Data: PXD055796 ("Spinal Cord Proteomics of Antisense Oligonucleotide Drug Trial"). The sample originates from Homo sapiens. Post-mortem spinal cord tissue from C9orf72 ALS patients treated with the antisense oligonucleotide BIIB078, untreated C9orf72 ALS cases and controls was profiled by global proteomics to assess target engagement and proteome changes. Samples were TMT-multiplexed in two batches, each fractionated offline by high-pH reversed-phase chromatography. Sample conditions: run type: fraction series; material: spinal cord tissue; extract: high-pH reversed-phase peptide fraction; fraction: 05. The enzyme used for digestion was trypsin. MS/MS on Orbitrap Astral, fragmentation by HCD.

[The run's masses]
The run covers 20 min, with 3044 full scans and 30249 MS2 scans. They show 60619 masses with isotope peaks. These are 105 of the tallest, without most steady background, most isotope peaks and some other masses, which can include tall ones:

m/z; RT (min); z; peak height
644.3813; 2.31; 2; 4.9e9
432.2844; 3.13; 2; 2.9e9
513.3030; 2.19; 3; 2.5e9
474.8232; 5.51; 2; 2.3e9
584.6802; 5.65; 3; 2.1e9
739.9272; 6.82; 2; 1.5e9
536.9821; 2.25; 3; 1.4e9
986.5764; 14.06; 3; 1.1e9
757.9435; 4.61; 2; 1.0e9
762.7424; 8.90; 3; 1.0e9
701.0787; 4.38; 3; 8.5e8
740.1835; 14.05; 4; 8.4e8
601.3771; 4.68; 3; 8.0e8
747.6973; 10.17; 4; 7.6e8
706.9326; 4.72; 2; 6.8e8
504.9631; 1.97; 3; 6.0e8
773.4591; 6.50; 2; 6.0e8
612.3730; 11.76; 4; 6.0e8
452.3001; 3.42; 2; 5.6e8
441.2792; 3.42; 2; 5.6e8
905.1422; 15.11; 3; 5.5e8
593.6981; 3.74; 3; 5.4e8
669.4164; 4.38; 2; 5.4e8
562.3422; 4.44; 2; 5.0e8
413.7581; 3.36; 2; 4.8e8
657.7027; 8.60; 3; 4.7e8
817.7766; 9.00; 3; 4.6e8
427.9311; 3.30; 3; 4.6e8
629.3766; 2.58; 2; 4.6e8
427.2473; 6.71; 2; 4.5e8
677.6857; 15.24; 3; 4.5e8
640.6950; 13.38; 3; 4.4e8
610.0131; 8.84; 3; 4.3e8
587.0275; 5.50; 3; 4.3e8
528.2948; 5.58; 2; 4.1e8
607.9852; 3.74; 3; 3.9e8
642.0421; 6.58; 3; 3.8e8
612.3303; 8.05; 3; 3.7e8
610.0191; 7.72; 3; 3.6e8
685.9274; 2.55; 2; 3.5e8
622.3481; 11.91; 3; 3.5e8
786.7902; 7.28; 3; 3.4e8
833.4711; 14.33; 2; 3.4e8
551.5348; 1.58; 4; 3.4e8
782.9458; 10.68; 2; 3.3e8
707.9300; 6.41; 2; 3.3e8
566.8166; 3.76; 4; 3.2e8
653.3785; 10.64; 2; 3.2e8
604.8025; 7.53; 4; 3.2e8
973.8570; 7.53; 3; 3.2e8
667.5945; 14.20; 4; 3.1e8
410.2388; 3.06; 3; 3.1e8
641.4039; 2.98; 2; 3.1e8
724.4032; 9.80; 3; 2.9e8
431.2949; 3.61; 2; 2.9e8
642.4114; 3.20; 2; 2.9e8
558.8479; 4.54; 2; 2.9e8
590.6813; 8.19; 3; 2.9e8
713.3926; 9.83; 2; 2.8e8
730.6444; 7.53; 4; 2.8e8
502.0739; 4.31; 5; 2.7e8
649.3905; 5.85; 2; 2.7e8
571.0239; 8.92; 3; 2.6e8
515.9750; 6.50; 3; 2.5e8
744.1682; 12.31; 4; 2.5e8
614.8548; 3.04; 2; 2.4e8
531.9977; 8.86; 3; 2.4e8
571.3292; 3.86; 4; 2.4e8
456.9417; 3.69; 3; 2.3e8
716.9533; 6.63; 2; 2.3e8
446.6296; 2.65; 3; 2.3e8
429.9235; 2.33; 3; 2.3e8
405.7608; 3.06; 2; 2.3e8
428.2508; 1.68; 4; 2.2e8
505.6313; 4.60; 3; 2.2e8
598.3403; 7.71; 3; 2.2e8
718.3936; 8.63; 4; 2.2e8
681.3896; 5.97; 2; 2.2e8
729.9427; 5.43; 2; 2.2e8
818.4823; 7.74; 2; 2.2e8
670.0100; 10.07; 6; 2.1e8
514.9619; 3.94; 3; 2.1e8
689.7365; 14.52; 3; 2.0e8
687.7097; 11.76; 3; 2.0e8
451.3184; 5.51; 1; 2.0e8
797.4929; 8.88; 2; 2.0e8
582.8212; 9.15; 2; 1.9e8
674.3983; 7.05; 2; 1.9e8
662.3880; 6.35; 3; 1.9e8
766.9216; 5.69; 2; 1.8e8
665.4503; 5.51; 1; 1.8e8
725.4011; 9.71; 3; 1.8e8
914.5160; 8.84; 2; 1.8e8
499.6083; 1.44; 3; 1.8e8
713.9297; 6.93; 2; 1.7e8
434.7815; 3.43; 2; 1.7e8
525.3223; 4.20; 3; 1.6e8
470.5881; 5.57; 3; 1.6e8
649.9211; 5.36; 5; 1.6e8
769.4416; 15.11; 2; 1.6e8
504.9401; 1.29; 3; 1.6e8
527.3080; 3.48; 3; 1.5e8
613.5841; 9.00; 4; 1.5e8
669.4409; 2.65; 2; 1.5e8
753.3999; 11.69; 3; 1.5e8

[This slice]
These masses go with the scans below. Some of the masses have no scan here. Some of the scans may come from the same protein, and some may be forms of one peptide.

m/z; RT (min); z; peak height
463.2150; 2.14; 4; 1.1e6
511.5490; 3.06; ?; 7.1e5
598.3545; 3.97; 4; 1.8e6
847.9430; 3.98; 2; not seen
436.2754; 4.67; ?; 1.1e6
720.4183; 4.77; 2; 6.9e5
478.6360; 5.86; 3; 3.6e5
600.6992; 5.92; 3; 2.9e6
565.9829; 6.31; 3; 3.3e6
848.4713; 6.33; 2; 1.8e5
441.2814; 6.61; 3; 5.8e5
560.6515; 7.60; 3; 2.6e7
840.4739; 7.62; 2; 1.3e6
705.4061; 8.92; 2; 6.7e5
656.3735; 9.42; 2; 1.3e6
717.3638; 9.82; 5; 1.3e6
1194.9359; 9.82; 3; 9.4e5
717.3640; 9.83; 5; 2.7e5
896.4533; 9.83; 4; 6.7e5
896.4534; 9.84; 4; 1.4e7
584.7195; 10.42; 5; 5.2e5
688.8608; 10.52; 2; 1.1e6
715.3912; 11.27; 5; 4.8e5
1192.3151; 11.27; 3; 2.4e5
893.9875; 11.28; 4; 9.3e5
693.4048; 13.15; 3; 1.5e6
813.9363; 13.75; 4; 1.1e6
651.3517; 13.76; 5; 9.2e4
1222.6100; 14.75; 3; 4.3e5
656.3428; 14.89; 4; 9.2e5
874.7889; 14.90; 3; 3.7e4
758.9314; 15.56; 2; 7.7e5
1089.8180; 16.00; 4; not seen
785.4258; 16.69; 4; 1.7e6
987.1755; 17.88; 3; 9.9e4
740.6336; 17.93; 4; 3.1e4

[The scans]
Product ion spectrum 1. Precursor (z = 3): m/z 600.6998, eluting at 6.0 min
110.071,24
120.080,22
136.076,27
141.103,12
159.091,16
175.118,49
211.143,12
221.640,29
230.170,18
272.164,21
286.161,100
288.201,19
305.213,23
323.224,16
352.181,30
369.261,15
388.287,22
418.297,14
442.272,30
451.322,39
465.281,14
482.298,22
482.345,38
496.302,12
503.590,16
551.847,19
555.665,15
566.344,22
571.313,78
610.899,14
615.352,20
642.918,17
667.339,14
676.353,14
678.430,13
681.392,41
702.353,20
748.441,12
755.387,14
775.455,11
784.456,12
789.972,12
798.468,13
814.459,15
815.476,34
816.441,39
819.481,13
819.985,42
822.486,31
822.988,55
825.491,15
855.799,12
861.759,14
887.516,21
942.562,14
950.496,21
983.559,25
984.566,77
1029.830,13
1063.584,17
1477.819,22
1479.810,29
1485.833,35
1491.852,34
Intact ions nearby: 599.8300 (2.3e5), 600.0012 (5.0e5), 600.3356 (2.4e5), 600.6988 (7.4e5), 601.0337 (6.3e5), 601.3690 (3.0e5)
Proposed peptide: [TMTpro]-K[TMTpro]LIEQYELR, very likely, 90%
Matched peaks: imm. Y at 136.076, y1 at 175.118, y2 at 288.201, whole tag at 305.213, b1^2 at 369.261, b3^2 at 482.345, b5^2 at 610.899, b7-NH3^2 at 748.441, y7 at 950.496, y8 at 1063.584

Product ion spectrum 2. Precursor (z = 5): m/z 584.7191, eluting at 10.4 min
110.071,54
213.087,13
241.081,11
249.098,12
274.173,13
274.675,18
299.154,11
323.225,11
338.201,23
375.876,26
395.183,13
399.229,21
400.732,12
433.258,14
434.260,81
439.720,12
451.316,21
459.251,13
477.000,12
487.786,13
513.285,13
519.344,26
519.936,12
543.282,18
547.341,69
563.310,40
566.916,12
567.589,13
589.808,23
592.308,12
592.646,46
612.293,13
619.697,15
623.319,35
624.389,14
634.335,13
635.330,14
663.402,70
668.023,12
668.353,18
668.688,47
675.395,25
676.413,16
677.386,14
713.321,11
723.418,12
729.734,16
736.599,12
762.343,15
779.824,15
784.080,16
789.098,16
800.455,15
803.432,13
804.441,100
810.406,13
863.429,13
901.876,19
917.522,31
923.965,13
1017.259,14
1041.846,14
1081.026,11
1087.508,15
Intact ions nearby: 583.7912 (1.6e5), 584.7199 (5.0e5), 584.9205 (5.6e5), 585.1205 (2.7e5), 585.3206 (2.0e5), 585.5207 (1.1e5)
Proposed peptide: unknown

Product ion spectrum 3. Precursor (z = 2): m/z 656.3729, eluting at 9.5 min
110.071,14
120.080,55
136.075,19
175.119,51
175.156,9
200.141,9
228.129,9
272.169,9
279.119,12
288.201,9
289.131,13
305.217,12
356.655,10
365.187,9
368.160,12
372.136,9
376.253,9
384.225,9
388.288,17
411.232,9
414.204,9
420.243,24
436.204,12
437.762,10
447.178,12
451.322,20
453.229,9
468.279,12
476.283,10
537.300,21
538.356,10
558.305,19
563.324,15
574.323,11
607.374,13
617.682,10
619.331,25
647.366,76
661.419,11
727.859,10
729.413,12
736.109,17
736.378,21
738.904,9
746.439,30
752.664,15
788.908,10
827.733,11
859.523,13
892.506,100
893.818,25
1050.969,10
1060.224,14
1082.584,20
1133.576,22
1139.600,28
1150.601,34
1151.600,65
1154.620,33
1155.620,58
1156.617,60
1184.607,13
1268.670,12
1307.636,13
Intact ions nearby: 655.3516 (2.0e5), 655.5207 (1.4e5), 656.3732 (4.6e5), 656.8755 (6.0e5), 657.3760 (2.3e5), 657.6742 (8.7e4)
Proposed peptide: [TMTpro]-DVQVLFMR, very likely, 95%
Matched peaks: imm. F at 120.080, y1 at 175.119, y2-NH3 at 289.131, whole tag at 305.217, b1 at 420.243, y3-NH3 at 436.204, y3 at 453.229, b3 at 647.366, b4-NH3 at 729.413, b4 at 746.439, b5 at 859.523, y7 at 892.506

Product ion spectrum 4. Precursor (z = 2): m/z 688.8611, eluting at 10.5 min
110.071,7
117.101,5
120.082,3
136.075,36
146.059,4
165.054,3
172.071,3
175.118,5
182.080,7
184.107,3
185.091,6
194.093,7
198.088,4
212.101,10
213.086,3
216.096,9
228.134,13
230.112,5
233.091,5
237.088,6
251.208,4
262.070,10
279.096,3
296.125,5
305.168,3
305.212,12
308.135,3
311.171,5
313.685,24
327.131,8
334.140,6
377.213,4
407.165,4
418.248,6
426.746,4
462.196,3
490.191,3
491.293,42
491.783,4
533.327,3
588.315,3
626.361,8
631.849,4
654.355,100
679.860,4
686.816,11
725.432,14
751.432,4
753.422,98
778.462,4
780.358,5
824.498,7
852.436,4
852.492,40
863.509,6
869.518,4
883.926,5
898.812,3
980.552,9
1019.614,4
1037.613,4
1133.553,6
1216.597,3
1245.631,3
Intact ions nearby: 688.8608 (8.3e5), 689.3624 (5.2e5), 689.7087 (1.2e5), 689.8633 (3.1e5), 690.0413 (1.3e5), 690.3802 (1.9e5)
Proposed peptide: [TMTpro]-WYVVQTNY, near certain, 99%
Matched peaks: imm. Y at 136.075, y1 at 182.080, internal TN-H2O at 198.088, internal QT-H2O at 212.101, internal TN at 216.096, internal VQ at 228.134, internal QT at 230.112, y2-NH3 at 279.096, y2 at 296.125, whole tag at 305.212, b1 at 491.293, a2 at 626.361, b2 at 654.355, precursor-H2O^2 at 679.860, a3 at 725.432, b3 at 753.422, a4 at 824.498, b4 at 852.492, b5 at 980.552

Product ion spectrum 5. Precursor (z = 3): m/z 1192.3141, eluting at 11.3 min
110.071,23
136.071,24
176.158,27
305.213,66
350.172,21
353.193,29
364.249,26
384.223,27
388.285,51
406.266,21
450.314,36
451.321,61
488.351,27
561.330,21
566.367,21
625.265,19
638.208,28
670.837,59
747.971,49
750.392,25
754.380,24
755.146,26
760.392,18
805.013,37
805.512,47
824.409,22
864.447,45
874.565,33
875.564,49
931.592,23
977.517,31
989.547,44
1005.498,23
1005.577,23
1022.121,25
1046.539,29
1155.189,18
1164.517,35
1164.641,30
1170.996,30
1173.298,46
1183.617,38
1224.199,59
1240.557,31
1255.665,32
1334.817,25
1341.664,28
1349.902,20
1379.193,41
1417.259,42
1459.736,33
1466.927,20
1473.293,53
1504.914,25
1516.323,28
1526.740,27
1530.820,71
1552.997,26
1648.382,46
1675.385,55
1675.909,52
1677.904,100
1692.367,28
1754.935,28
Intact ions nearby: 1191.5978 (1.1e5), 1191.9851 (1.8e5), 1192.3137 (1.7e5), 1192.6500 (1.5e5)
Proposed peptide: [TMTpro]-TSQENISFETM[Oxidation]YDVLSTK[TMTpro]PVLNK[TMTpro] selected as M+2, likely, 80%; [TMTpro]-TSQENISFETM[Oxidation]YDVLSTK[TMTpro]PVLN[Deamidated]K[TMTpro] selected as M+1, long shot, 5%
The 1 Da shift has two readings: isotope or deamidation.
Matched peaks for the leading candidate: whole tag at 305.213, b1 at 406.266, y1 at 451.321, y8^2 at 747.971, b4 at 750.392, b5 at 864.447, y5 at 874.565, y5 M+1 at 875.564, b6 at 977.517, b7-H2O at 1046.539, b18-NH3^2 at 1341.664

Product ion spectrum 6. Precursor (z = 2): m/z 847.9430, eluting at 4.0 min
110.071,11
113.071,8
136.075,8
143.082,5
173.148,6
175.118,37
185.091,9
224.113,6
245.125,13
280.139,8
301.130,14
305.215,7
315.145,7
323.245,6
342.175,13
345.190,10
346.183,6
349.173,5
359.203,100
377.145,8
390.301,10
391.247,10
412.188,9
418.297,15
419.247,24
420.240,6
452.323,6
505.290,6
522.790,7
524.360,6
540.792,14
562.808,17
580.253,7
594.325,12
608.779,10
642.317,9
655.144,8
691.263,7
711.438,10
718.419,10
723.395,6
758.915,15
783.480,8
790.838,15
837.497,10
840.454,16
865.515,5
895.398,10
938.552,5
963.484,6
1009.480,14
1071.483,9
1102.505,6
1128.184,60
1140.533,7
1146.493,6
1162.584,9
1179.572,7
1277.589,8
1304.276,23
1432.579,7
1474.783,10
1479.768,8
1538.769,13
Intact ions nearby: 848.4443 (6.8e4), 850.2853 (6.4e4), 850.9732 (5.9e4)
Proposed peptide: [TMTpro]-IHYFTGTPDPSR, near certain, 99%
Matched peaks: imm. H at 110.071, imm. Y at 136.075, y1 at 175.118, y2-NH3 at 245.125, whole tag at 305.215, y3-NH3 at 342.175, y3 at 359.203, a1 at 390.301, internal YFT at 412.188, b1 at 418.297, b7^2 at 562.808, b3 at 718.419, y10 at 1140.533, y11 at 1277.589

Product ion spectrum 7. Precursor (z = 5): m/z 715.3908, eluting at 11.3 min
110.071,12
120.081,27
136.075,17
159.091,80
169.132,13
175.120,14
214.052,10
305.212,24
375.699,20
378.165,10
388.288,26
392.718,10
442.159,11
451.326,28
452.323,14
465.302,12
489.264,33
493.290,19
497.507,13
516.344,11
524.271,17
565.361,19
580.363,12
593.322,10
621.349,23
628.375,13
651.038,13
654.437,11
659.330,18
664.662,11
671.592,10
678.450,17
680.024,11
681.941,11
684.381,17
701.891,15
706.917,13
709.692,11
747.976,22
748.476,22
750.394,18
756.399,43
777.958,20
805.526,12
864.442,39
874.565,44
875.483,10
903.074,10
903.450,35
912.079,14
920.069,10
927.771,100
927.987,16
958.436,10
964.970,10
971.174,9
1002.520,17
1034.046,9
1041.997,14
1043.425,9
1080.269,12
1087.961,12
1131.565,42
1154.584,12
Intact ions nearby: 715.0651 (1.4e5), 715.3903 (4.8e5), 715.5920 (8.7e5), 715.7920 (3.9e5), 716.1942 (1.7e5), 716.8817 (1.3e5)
Proposed peptide: [TMTpro]-TSQENISFETM[Oxidation]YDVLSTK[TMTpro]PVLNK[TMTpro], very likely, 90%
Matched peaks: imm. F at 120.081, imm. Y at 136.075, whole tag at 305.212, internal FET at 378.165, y1 at 451.326, a2 at 465.302, b2 at 493.290, y2 at 565.361, b3 at 621.349, y3 at 678.450, y8^2 at 747.976, y8^2 M+1 at 748.476, b4 at 750.394, b5 at 864.442, y5 at 874.565

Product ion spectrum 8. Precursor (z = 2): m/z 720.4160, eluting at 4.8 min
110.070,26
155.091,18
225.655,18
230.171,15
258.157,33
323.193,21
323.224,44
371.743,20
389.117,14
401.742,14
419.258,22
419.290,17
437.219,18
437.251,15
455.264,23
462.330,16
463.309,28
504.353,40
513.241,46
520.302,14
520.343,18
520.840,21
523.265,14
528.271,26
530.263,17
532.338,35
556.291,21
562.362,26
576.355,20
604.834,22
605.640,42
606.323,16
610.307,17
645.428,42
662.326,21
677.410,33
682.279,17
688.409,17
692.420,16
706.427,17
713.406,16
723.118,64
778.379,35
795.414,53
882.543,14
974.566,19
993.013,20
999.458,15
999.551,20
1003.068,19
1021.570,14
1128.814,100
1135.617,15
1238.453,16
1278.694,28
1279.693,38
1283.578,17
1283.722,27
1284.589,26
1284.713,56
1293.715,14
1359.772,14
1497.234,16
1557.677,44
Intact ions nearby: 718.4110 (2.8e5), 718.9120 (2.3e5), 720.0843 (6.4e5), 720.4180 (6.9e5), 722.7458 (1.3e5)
Proposed peptide: [TMTpro]-NLLPPAPGNSR, very likely, 90%
Matched peaks: b1 at 419.258, a2 at 504.353, y5-NH3 at 513.241, y5 at 530.263, b2 at 532.338, b3 at 645.428, y8-NH3 at 778.379, y8 at 795.414, y10 at 1021.570

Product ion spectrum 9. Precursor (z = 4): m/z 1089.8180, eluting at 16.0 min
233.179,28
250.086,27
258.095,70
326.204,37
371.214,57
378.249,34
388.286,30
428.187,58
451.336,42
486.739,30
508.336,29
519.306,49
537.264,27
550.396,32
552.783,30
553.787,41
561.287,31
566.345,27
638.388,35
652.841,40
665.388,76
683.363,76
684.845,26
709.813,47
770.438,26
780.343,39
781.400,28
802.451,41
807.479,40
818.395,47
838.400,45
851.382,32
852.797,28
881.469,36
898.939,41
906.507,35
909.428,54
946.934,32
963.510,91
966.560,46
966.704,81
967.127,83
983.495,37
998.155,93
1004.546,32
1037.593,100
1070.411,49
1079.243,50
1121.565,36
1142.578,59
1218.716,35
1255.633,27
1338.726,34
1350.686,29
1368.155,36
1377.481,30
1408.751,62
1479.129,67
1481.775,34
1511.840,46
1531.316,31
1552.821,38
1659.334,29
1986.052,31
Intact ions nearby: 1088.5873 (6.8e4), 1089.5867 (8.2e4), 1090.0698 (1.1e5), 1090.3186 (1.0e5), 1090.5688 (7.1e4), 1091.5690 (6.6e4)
Proposed peptide: [TMTpro]-TSWNIPQPGEGDVREEALSTGGLDLIFMPGLGFDK[TMTpro] selected as M+1, toss-up, 60%
Matched peaks: y7^2 at 519.306, y2 at 566.345, y4 at 770.438, b5 at 906.507, y7 at 1037.593, b18^2 at 1142.578

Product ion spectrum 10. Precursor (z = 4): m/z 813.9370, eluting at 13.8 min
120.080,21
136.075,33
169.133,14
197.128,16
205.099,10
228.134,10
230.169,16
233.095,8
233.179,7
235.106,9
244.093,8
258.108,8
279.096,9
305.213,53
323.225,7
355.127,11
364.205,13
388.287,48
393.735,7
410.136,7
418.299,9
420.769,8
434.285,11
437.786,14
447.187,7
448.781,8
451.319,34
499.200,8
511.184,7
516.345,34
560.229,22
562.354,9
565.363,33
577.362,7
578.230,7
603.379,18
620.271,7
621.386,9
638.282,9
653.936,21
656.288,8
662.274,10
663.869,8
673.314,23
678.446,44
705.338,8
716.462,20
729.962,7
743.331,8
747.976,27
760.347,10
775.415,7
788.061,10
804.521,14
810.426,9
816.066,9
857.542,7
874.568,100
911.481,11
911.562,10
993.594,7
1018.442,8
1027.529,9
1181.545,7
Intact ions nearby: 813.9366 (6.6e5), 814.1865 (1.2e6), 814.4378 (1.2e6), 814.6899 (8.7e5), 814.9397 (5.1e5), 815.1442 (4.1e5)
Compared with scan 7, the neutral mass is about 320.20 Da lighter. Shared peaks include scan 7's y1, y2, y3, y5 and y8^2.
Proposed peptide: TSQENISFETMYDVLSTK[TMTpro]PVLNK[TMTpro], near certain, 99%
Matched peaks: imm. F at 120.080, imm. Y at 136.075, internal PV-CO at 169.133, internal PV at 197.128, internal TM-CO at 205.099, internal NI at 228.134, internal TM at 233.095, internal SF at 235.106, internal EN at 244.093, internal QE at 258.108, internal YD at 279.096, whole tag at 305.213, internal MYD at 410.136, y5^2 at 437.786, y1 at 451.319, internal TMYD at 511.184, b5 at 560.229, y2 at 565.363, internal STK[TMTpro]-H2O at 603.379, internal STK[TMTpro] at 621.386, y6^2 at 653.936, b6-NH3 at 656.288, b6 at 673.314, y3 at 678.446, y8^2 at 747.976, b7 at 760.347, y9^2 at 804.521, y5-NH3 at 857.542, y5 at 874.568, y11^2 at 911.562, b9-H2O at 1018.442

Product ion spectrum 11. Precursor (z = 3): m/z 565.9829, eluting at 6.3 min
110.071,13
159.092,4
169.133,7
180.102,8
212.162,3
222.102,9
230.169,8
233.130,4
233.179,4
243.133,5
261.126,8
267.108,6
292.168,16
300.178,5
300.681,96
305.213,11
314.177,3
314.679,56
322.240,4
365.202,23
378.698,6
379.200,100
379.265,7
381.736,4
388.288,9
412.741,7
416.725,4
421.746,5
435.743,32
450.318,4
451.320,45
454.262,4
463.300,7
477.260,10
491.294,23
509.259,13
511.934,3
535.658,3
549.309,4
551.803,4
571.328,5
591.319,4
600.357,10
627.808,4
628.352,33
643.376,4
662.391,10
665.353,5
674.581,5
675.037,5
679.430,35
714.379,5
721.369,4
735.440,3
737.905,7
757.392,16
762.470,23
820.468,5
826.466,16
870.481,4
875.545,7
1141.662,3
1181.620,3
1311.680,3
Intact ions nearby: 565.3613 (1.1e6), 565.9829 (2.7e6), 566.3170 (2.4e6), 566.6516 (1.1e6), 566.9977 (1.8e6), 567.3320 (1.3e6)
Proposed peptide: [TMTpro]-WHELM[Oxidation]LDK[TMTpro], near certain, 99%
Matched peaks: imm. H at 110.071, imm. W at 159.092, internal LM[Oxidation]-CO at 233.130, internal EL at 243.133, internal LM[Oxidation] at 261.126, internal HE at 267.108, whole tag at 305.213, b2^2 at 314.679, b3^2 at 379.200, b4^2 at 435.743, y1 at 451.320, a1 at 463.300, b1 at 491.294, b5^2 at 509.259, a2 at 600.357, b2 at 628.352, y3 at 679.430, b3 at 757.392, y4-CH4SO at 762.470, y4 at 826.466, b4 at 870.481, y5-CH4SO at 875.545, b7-CH4SO at 1181.620

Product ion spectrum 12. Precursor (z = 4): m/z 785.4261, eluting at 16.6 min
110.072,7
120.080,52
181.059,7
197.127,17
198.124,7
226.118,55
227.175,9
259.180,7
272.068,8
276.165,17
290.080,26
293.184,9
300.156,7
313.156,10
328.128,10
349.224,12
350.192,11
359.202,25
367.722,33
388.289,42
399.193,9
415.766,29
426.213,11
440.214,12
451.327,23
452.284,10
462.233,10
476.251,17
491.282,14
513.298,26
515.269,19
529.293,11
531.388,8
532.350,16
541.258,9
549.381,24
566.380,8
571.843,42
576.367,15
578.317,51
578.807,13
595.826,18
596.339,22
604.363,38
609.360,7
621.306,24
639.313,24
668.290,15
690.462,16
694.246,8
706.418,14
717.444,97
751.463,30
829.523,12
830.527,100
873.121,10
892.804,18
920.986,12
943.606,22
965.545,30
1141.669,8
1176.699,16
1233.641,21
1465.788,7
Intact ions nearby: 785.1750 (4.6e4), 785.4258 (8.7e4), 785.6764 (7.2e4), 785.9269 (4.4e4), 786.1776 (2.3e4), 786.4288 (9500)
Proposed peptide: unidentified

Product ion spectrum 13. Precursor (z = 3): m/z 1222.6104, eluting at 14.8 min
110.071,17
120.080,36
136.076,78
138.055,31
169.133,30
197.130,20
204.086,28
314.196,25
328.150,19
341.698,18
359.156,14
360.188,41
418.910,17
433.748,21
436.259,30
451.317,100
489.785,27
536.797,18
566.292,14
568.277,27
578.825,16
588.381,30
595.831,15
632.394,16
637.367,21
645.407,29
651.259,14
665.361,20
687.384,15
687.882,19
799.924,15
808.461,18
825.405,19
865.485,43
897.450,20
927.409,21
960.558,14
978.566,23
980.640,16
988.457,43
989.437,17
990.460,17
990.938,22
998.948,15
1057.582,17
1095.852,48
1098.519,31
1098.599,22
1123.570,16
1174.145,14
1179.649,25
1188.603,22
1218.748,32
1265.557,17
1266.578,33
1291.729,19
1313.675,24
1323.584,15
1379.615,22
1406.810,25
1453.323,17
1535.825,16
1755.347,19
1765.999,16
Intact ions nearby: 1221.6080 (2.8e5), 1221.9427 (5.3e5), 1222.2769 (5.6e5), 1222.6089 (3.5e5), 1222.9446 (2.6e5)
Proposed peptide: [TMTpro]-MTQC[Carbamidomethyl]YFEGGYQETPVYLLAELGYGHK[TMTpro] selected as M+3, very likely, 90%
Matched peaks: imm. H at 110.071, imm. F at 120.080, imm. Y at 136.076, internal ETP at 328.150, internal QET at 359.156, b1 at 436.259, y1 at 451.317, y6^2 at 489.785, y2 at 588.381, a3 at 637.367, y3 at 645.407, b3 at 665.361, y4 at 808.461, b4 at 825.405, y5 at 865.485, y6 at 978.566, b5 at 988.457, y9 at 1291.729

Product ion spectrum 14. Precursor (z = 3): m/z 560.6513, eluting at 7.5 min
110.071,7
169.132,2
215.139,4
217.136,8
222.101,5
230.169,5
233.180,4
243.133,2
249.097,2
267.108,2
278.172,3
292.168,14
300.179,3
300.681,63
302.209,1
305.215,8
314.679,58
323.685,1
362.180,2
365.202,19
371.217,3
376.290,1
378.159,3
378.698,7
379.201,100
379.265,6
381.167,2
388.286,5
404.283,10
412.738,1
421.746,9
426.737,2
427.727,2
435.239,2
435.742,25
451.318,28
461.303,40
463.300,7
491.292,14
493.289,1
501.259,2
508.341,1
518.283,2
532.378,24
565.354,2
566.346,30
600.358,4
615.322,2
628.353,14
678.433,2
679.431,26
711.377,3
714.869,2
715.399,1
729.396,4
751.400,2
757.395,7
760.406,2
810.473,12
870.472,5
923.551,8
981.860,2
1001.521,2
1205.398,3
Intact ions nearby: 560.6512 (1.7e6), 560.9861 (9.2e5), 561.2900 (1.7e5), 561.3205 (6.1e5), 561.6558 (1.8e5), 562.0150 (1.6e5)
Relative to scan 11, the neutral mass is about 15.99 Da lighter. Recurring here: scan 11's b2, b2^2, b3, b3^2, b4, b4^2, y1 and y3. Shifted by that mass, divided by the ion's charge: that scan's b5^2 to 501.259, y4 to 810.473.
Proposed peptide: [TMTpro]-WHELMLDK[TMTpro], near certain, 99%
Matched peaks: imm. H at 110.071, internal EL-CO at 215.139, internal EL at 243.133, internal HE-H2O at 249.097, internal HE at 267.108, whole tag at 305.215, b2^2 at 314.679, b3^2 at 379.201, b4-H2O^2 at 426.737, b4^2 at 435.742, y1 at 451.318, a1 at 463.300, b1 at 491.292, b5^2 at 501.259, y6-NH3^2 at 518.283, y2 at 566.346, a2 at 600.358, b7^2 at 615.322, b2 at 628.353, y3 at 679.431, a3 at 729.396, b3 at 757.395, y4 at 810.473, b4 at 870.472, y5 at 923.551, b5 at 1001.521

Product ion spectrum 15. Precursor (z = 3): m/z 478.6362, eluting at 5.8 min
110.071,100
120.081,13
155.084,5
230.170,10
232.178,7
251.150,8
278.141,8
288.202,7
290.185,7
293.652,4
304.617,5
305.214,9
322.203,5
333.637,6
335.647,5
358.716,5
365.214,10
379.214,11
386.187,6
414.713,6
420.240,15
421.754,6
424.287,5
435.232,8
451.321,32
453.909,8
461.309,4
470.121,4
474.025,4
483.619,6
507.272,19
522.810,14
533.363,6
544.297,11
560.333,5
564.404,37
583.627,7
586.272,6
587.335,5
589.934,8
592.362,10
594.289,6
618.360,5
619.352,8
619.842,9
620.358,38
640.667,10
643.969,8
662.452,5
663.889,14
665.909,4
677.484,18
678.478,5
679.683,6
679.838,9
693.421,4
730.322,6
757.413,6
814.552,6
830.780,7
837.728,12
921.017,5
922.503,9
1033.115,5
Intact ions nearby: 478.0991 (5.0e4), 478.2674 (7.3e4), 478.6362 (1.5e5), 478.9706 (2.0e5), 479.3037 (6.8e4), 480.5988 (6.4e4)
Proposed peptide: [TMTpro]-DSLHLLK[TMTpro], near certain, 99%
Matched peaks: imm. H at 110.071, internal LH at 251.150, whole tag at 305.214, b4^2 at 379.214, b1 at 420.240, y1 at 451.321, b2 at 507.272, y2 at 564.404, a3 at 592.362, b3 at 620.358, y3 at 677.484, b4 at 757.413, y4 at 814.552

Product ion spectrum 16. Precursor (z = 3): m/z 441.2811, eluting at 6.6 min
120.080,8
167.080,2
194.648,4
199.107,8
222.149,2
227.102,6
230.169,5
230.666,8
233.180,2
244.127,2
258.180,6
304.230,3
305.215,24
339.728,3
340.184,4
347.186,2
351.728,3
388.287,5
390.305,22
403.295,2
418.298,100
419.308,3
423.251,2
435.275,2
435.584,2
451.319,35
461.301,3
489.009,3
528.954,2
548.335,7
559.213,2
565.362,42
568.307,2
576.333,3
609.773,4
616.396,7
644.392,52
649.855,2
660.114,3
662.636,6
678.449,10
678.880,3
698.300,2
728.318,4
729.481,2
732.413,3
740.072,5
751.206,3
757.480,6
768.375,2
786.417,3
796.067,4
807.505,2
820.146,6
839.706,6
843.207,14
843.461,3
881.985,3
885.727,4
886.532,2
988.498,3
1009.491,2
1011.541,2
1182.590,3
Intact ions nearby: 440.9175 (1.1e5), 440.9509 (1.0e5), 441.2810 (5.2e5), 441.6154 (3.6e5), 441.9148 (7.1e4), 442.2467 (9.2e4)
Proposed peptide: [TMTpro]-IPELGGK[TMTpro], very likely, 95%
Matched peaks: internal PE-CO at 199.107, internal PE at 227.102, whole tag at 305.215, y4^2 at 339.728, internal PEL at 340.184, a1 at 390.305, b1 at 418.298, precursor-H2O^3 at 435.275, y1 at 451.319, y3-NH3 at 548.335, y3 at 565.362, a3 at 616.396, b3 at 644.392, y4 at 678.449, a4 at 729.481, b4 at 757.480, y6-H2O at 886.532

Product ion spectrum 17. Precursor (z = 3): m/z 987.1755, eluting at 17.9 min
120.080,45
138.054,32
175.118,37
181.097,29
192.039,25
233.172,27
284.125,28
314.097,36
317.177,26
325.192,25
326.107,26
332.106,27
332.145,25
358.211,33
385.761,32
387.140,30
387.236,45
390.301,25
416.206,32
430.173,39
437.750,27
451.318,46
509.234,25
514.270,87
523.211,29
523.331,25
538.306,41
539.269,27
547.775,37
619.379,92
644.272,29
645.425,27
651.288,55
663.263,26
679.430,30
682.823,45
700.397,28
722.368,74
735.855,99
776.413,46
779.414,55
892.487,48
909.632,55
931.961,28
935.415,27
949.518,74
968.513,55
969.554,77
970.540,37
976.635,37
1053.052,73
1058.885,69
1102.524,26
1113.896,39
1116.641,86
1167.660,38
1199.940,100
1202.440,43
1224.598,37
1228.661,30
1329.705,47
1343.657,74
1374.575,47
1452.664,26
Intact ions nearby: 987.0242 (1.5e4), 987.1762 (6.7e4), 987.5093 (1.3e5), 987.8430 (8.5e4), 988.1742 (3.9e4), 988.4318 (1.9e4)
Proposed peptide: [TMTpro]-ASGVC[Carbamidomethyl]IDSEFFLTTASGVSVLPQNR, very likely, 90%
Matched peaks: imm. F at 120.080, y1 at 175.118, internal DSE-H2O at 314.097, internal DSE at 332.106, y4 at 514.270, b4 at 619.379, b5 at 779.414, b6 at 892.487, y18-NH3^2 at 968.513, y9 at 969.554, y12 at 1228.661, y13 at 1329.705

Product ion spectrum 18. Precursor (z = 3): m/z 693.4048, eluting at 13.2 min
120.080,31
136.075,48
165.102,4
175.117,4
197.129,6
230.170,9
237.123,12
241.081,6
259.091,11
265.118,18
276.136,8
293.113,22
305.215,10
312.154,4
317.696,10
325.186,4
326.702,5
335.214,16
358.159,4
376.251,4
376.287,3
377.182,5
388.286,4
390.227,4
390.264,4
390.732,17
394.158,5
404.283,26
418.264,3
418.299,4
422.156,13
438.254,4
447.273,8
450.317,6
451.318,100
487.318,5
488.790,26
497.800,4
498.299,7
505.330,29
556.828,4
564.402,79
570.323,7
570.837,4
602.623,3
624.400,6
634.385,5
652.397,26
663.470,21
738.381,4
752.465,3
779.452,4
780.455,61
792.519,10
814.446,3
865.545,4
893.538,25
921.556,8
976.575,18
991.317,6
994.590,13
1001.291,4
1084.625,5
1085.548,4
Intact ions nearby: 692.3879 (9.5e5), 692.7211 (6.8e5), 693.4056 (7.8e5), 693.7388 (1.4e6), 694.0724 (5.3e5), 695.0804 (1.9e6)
Proposed peptide: [TMTpro]-VTFQLTYEEVLK[TMTpro], near certain, 99%
Matched peaks: imm. F at 120.080, imm. Y at 136.075, internal TY-CO at 237.123, internal EE-H2O at 241.081, internal EE at 259.091, internal TY at 265.118, internal FQ at 276.136, internal YE at 293.113, whole tag at 305.215, internal EEV at 358.159, a1 at 376.287, internal TFQ at 377.182, internal TYE at 394.158, b1 at 404.283, internal YEE at 422.156, y1 at 451.318, b2-H2O at 487.318, b2 at 505.330, y2 at 564.402, a3 at 624.400, b3-H2O at 634.385, b3 at 652.397, y3 at 663.470, a4 at 752.465, b4 at 780.455, y4 at 792.519, a5 at 865.545, b5 at 893.538, y5 at 921.556, b6-H2O at 976.575, b6 at 994.590, y6 at 1084.625

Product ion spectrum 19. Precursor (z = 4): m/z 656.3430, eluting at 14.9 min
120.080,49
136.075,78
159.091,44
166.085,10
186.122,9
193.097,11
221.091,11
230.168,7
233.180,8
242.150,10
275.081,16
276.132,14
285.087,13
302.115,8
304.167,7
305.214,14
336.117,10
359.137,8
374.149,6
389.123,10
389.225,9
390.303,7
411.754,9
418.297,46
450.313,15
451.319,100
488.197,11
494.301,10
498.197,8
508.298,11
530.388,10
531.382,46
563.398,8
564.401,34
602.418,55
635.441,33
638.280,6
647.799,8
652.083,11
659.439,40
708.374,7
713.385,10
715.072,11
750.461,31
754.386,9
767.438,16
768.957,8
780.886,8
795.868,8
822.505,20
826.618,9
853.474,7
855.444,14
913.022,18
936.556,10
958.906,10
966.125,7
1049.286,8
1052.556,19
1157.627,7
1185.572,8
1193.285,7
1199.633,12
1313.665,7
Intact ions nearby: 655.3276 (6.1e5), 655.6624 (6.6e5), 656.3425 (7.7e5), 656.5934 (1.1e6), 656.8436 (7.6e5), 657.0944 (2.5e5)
Proposed peptide: [TMTpro]-LLAGYDDFNC[Carbamidomethyl]NVWDALK[TMTpro], near certain, 99%
Matched peaks: imm. F at 120.080, imm. Y at 136.075, imm. W at 159.091, internal GY-CO at 193.097, internal GY at 221.091, internal LAG at 242.150, internal NC[Carbamidomethyl] at 275.081, internal WD at 302.115, whole tag at 305.214, internal GYD at 336.117, internal C[Carbamidomethyl]NV at 374.149, internal NC[Carbamidomethyl]N at 389.123, a1 at 390.303, b1 at 418.297, y1 at 451.319, b2 at 531.382, y2 at 564.401, b3 at 602.418, y3 at 635.441, precursor-NH3^4 at 652.083, b4 at 659.439, y4 at 750.461, b5 at 822.505, b7 at 1052.556, b8 at 1199.633, b9 at 1313.665

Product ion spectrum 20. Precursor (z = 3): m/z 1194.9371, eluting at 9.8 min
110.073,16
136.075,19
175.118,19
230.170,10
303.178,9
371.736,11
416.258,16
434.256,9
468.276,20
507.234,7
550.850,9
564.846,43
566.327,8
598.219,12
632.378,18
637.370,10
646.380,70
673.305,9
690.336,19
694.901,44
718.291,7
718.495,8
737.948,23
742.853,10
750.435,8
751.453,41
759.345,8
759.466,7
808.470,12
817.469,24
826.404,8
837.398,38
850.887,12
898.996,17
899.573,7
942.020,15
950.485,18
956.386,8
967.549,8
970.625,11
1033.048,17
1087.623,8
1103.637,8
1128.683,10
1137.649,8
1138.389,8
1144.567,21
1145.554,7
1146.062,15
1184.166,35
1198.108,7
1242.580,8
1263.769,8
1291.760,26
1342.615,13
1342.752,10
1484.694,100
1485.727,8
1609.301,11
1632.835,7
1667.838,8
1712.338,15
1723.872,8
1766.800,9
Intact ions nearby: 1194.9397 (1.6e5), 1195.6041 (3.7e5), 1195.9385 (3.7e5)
Proposed peptide: [TMTpro]-YK[TMTpro]VEYPIMYSTDPENGHIFNC[Carbamidomethyl]IQR, near certain, 99%
Matched peaks: imm. H at 110.073, imm. Y at 136.075, y1 at 175.118, y2 at 303.178, y3 at 416.258, b1 at 468.276, b4^2 at 564.846, b5-H2O^2 at 637.370, b5^2 at 646.380, y5-NH3 at 673.305, y5 at 690.336, b6^2 at 694.901, y12^2 at 742.853, b7^2 at 751.453, b8-NH3^2 at 808.470, y6 at 837.398, y14^2 at 850.887, b10^2 at 942.020, y7 at 950.485, b4 at 1128.683, y9 at 1144.567, b5 at 1291.760, y12 at 1484.694

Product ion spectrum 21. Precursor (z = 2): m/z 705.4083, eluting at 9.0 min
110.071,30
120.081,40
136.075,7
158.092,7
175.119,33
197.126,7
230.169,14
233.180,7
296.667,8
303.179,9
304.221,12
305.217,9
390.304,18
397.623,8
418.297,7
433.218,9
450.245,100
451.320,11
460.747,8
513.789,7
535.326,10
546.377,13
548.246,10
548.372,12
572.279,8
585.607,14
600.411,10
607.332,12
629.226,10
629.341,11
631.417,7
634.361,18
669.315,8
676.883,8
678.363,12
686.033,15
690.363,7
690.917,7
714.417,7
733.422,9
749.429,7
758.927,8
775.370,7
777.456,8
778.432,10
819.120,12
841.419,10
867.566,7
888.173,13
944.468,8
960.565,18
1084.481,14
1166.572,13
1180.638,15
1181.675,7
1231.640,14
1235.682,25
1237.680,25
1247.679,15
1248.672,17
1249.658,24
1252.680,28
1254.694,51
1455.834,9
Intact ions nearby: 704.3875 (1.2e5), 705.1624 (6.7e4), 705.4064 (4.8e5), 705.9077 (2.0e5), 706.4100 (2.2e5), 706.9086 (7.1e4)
Proposed peptide: [TMTpro]-LTVNLDFQR, near certain, 98%
Matched peaks: imm. F at 120.081, y1-NH3 at 158.092, y1 at 175.119, y2 at 303.179, a1 at 390.304, b1 at 418.297, y3-NH3 at 433.218, y3 at 450.245, y4-NH3 at 548.246, b3-H2O at 600.411, y5 at 678.363, y6-NH3 at 775.370, b6 at 960.565, b8 at 1235.682

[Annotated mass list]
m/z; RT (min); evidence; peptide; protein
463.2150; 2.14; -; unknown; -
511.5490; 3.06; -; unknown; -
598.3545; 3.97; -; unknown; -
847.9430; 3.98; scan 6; [TMTpro]-IHYFTGTPDPSR; SCRN1
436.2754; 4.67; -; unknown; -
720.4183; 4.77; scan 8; [TMTpro]-NLLPPAPGNSR; PLXNA1
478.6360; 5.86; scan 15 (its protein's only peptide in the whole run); [TMTpro]-DSLHLLK[TMTpro]; EMILIN2 (rests on one peptide)
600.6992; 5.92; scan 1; [TMTpro]-K[TMTpro]LIEQYELR; TXLNA
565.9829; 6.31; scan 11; [TMTpro]-WHELM[Oxidation]LDK[TMTpro]; ASAH1
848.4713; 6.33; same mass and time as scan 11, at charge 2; [TMTpro]-WHELM[Oxidation]LDK[TMTpro]; ASAH1
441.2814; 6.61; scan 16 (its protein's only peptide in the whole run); [TMTpro]-IPELGGK[TMTpro]; KMT2C (rests on one peptide)
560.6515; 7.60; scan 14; [TMTpro]-WHELMLDK[TMTpro]; ASAH1
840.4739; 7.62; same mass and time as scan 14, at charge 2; [TMTpro]-WHELMLDK[TMTpro]; ASAH1
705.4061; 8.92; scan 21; [TMTpro]-LTVNLDFQR; ASAH1
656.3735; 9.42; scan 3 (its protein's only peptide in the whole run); [TMTpro]-DVQVLFMR; OPLAH (rests on one peptide)
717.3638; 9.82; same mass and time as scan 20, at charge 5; [TMTpro]-YK[TMTpro]VEYPIMYSTDPENGHIFNC[Carbamidomethyl]IQR; MGST3
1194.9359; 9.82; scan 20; [TMTpro]-YK[TMTpro]VEYPIMYSTDPENGHIFNC[Carbamidomethyl]IQR; MGST3
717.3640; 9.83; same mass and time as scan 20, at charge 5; [TMTpro]-YK[TMTpro]VEYPIMYSTDPENGHIFNC[Carbamidomethyl]IQR; MGST3
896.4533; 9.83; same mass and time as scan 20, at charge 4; [TMTpro]-YK[TMTpro]VEYPIMYSTDPENGHIFNC[Carbamidomethyl]IQR; MGST3
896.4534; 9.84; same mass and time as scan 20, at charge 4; [TMTpro]-YK[TMTpro]VEYPIMYSTDPENGHIFNC[Carbamidomethyl]IQR; MGST3
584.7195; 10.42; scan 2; unknown; -
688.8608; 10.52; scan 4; [TMTpro]-WYVVQTNY; ASAH1
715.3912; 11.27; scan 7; [TMTpro]-TSQENISFETM[Oxidation]YDVLSTK[TMTpro]PVLNK[TMTpro]; ASAH1
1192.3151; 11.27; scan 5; [TMTpro]-TSQENISFETM[Oxidation]YDVLSTK[TMTpro]PVLNK[TMTpro] selected as M+2 (uncertain); ASAH1
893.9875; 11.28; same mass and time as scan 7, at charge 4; [TMTpro]-TSQENISFETM[Oxidation]YDVLSTK[TMTpro]PVLNK[TMTpro]; ASAH1
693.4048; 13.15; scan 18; [TMTpro]-VTFQLTYEEVLK[TMTpro]; ITIH1
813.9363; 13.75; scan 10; TSQENISFETMYDVLSTK[TMTpro]PVLNK[TMTpro]; ASAH1
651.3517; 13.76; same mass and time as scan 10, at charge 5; TSQENISFETMYDVLSTK[TMTpro]PVLNK[TMTpro]; ASAH1
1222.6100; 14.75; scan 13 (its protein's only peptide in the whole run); [TMTpro]-MTQC[Carbamidomethyl]YFEGGYQETPVYLLAELGYGHK[TMTpro] selected as M+3; OPLAH (rests on one peptide)
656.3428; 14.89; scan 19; [TMTpro]-LLAGYDDFNC[Carbamidomethyl]NVWDALK[TMTpro]; GNB1
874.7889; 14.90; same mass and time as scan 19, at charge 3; [TMTpro]-LLAGYDDFNC[Carbamidomethyl]NVWDALK[TMTpro]; GNB1
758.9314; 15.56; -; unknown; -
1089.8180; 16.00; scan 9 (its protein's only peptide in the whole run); [TMTpro]-TSWNIPQPGEGDVREEALSTGGLDLIFMPGLGFDK[TMTpro] selected as M+1 (uncertain); MTHFS, if the peptide is right (rests on one peptide)
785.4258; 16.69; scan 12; unknown; -
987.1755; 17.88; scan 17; [TMTpro]-ASGVC[Carbamidomethyl]IDSEFFLTTASGVSVLPQNR; SCRN1
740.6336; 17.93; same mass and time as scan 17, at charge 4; [TMTpro]-ASGVC[Carbamidomethyl]IDSEFFLTTASGVSVLPQNR; SCRN1

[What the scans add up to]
- Scans 3 and 13: 2 peptides of 5-oxoprolinase (OPLAH, O14841). These scans cover residues 262-269 and 662-687 of its 1288 residues.
- Scans 4, 5, 7, 10, 11, 14 and 21: 4 peptides of Acid ceramidase (ASAH1, Q13510). These scans cover residues 62-69, 185-193, 314-321 and 344-366 of its 395 residues.
- Scans 6 and 17: 2 peptides of Secernin-1 (SCRN1, Q12765). These scans cover residues 262-286 and 291-302 of its 414 residues.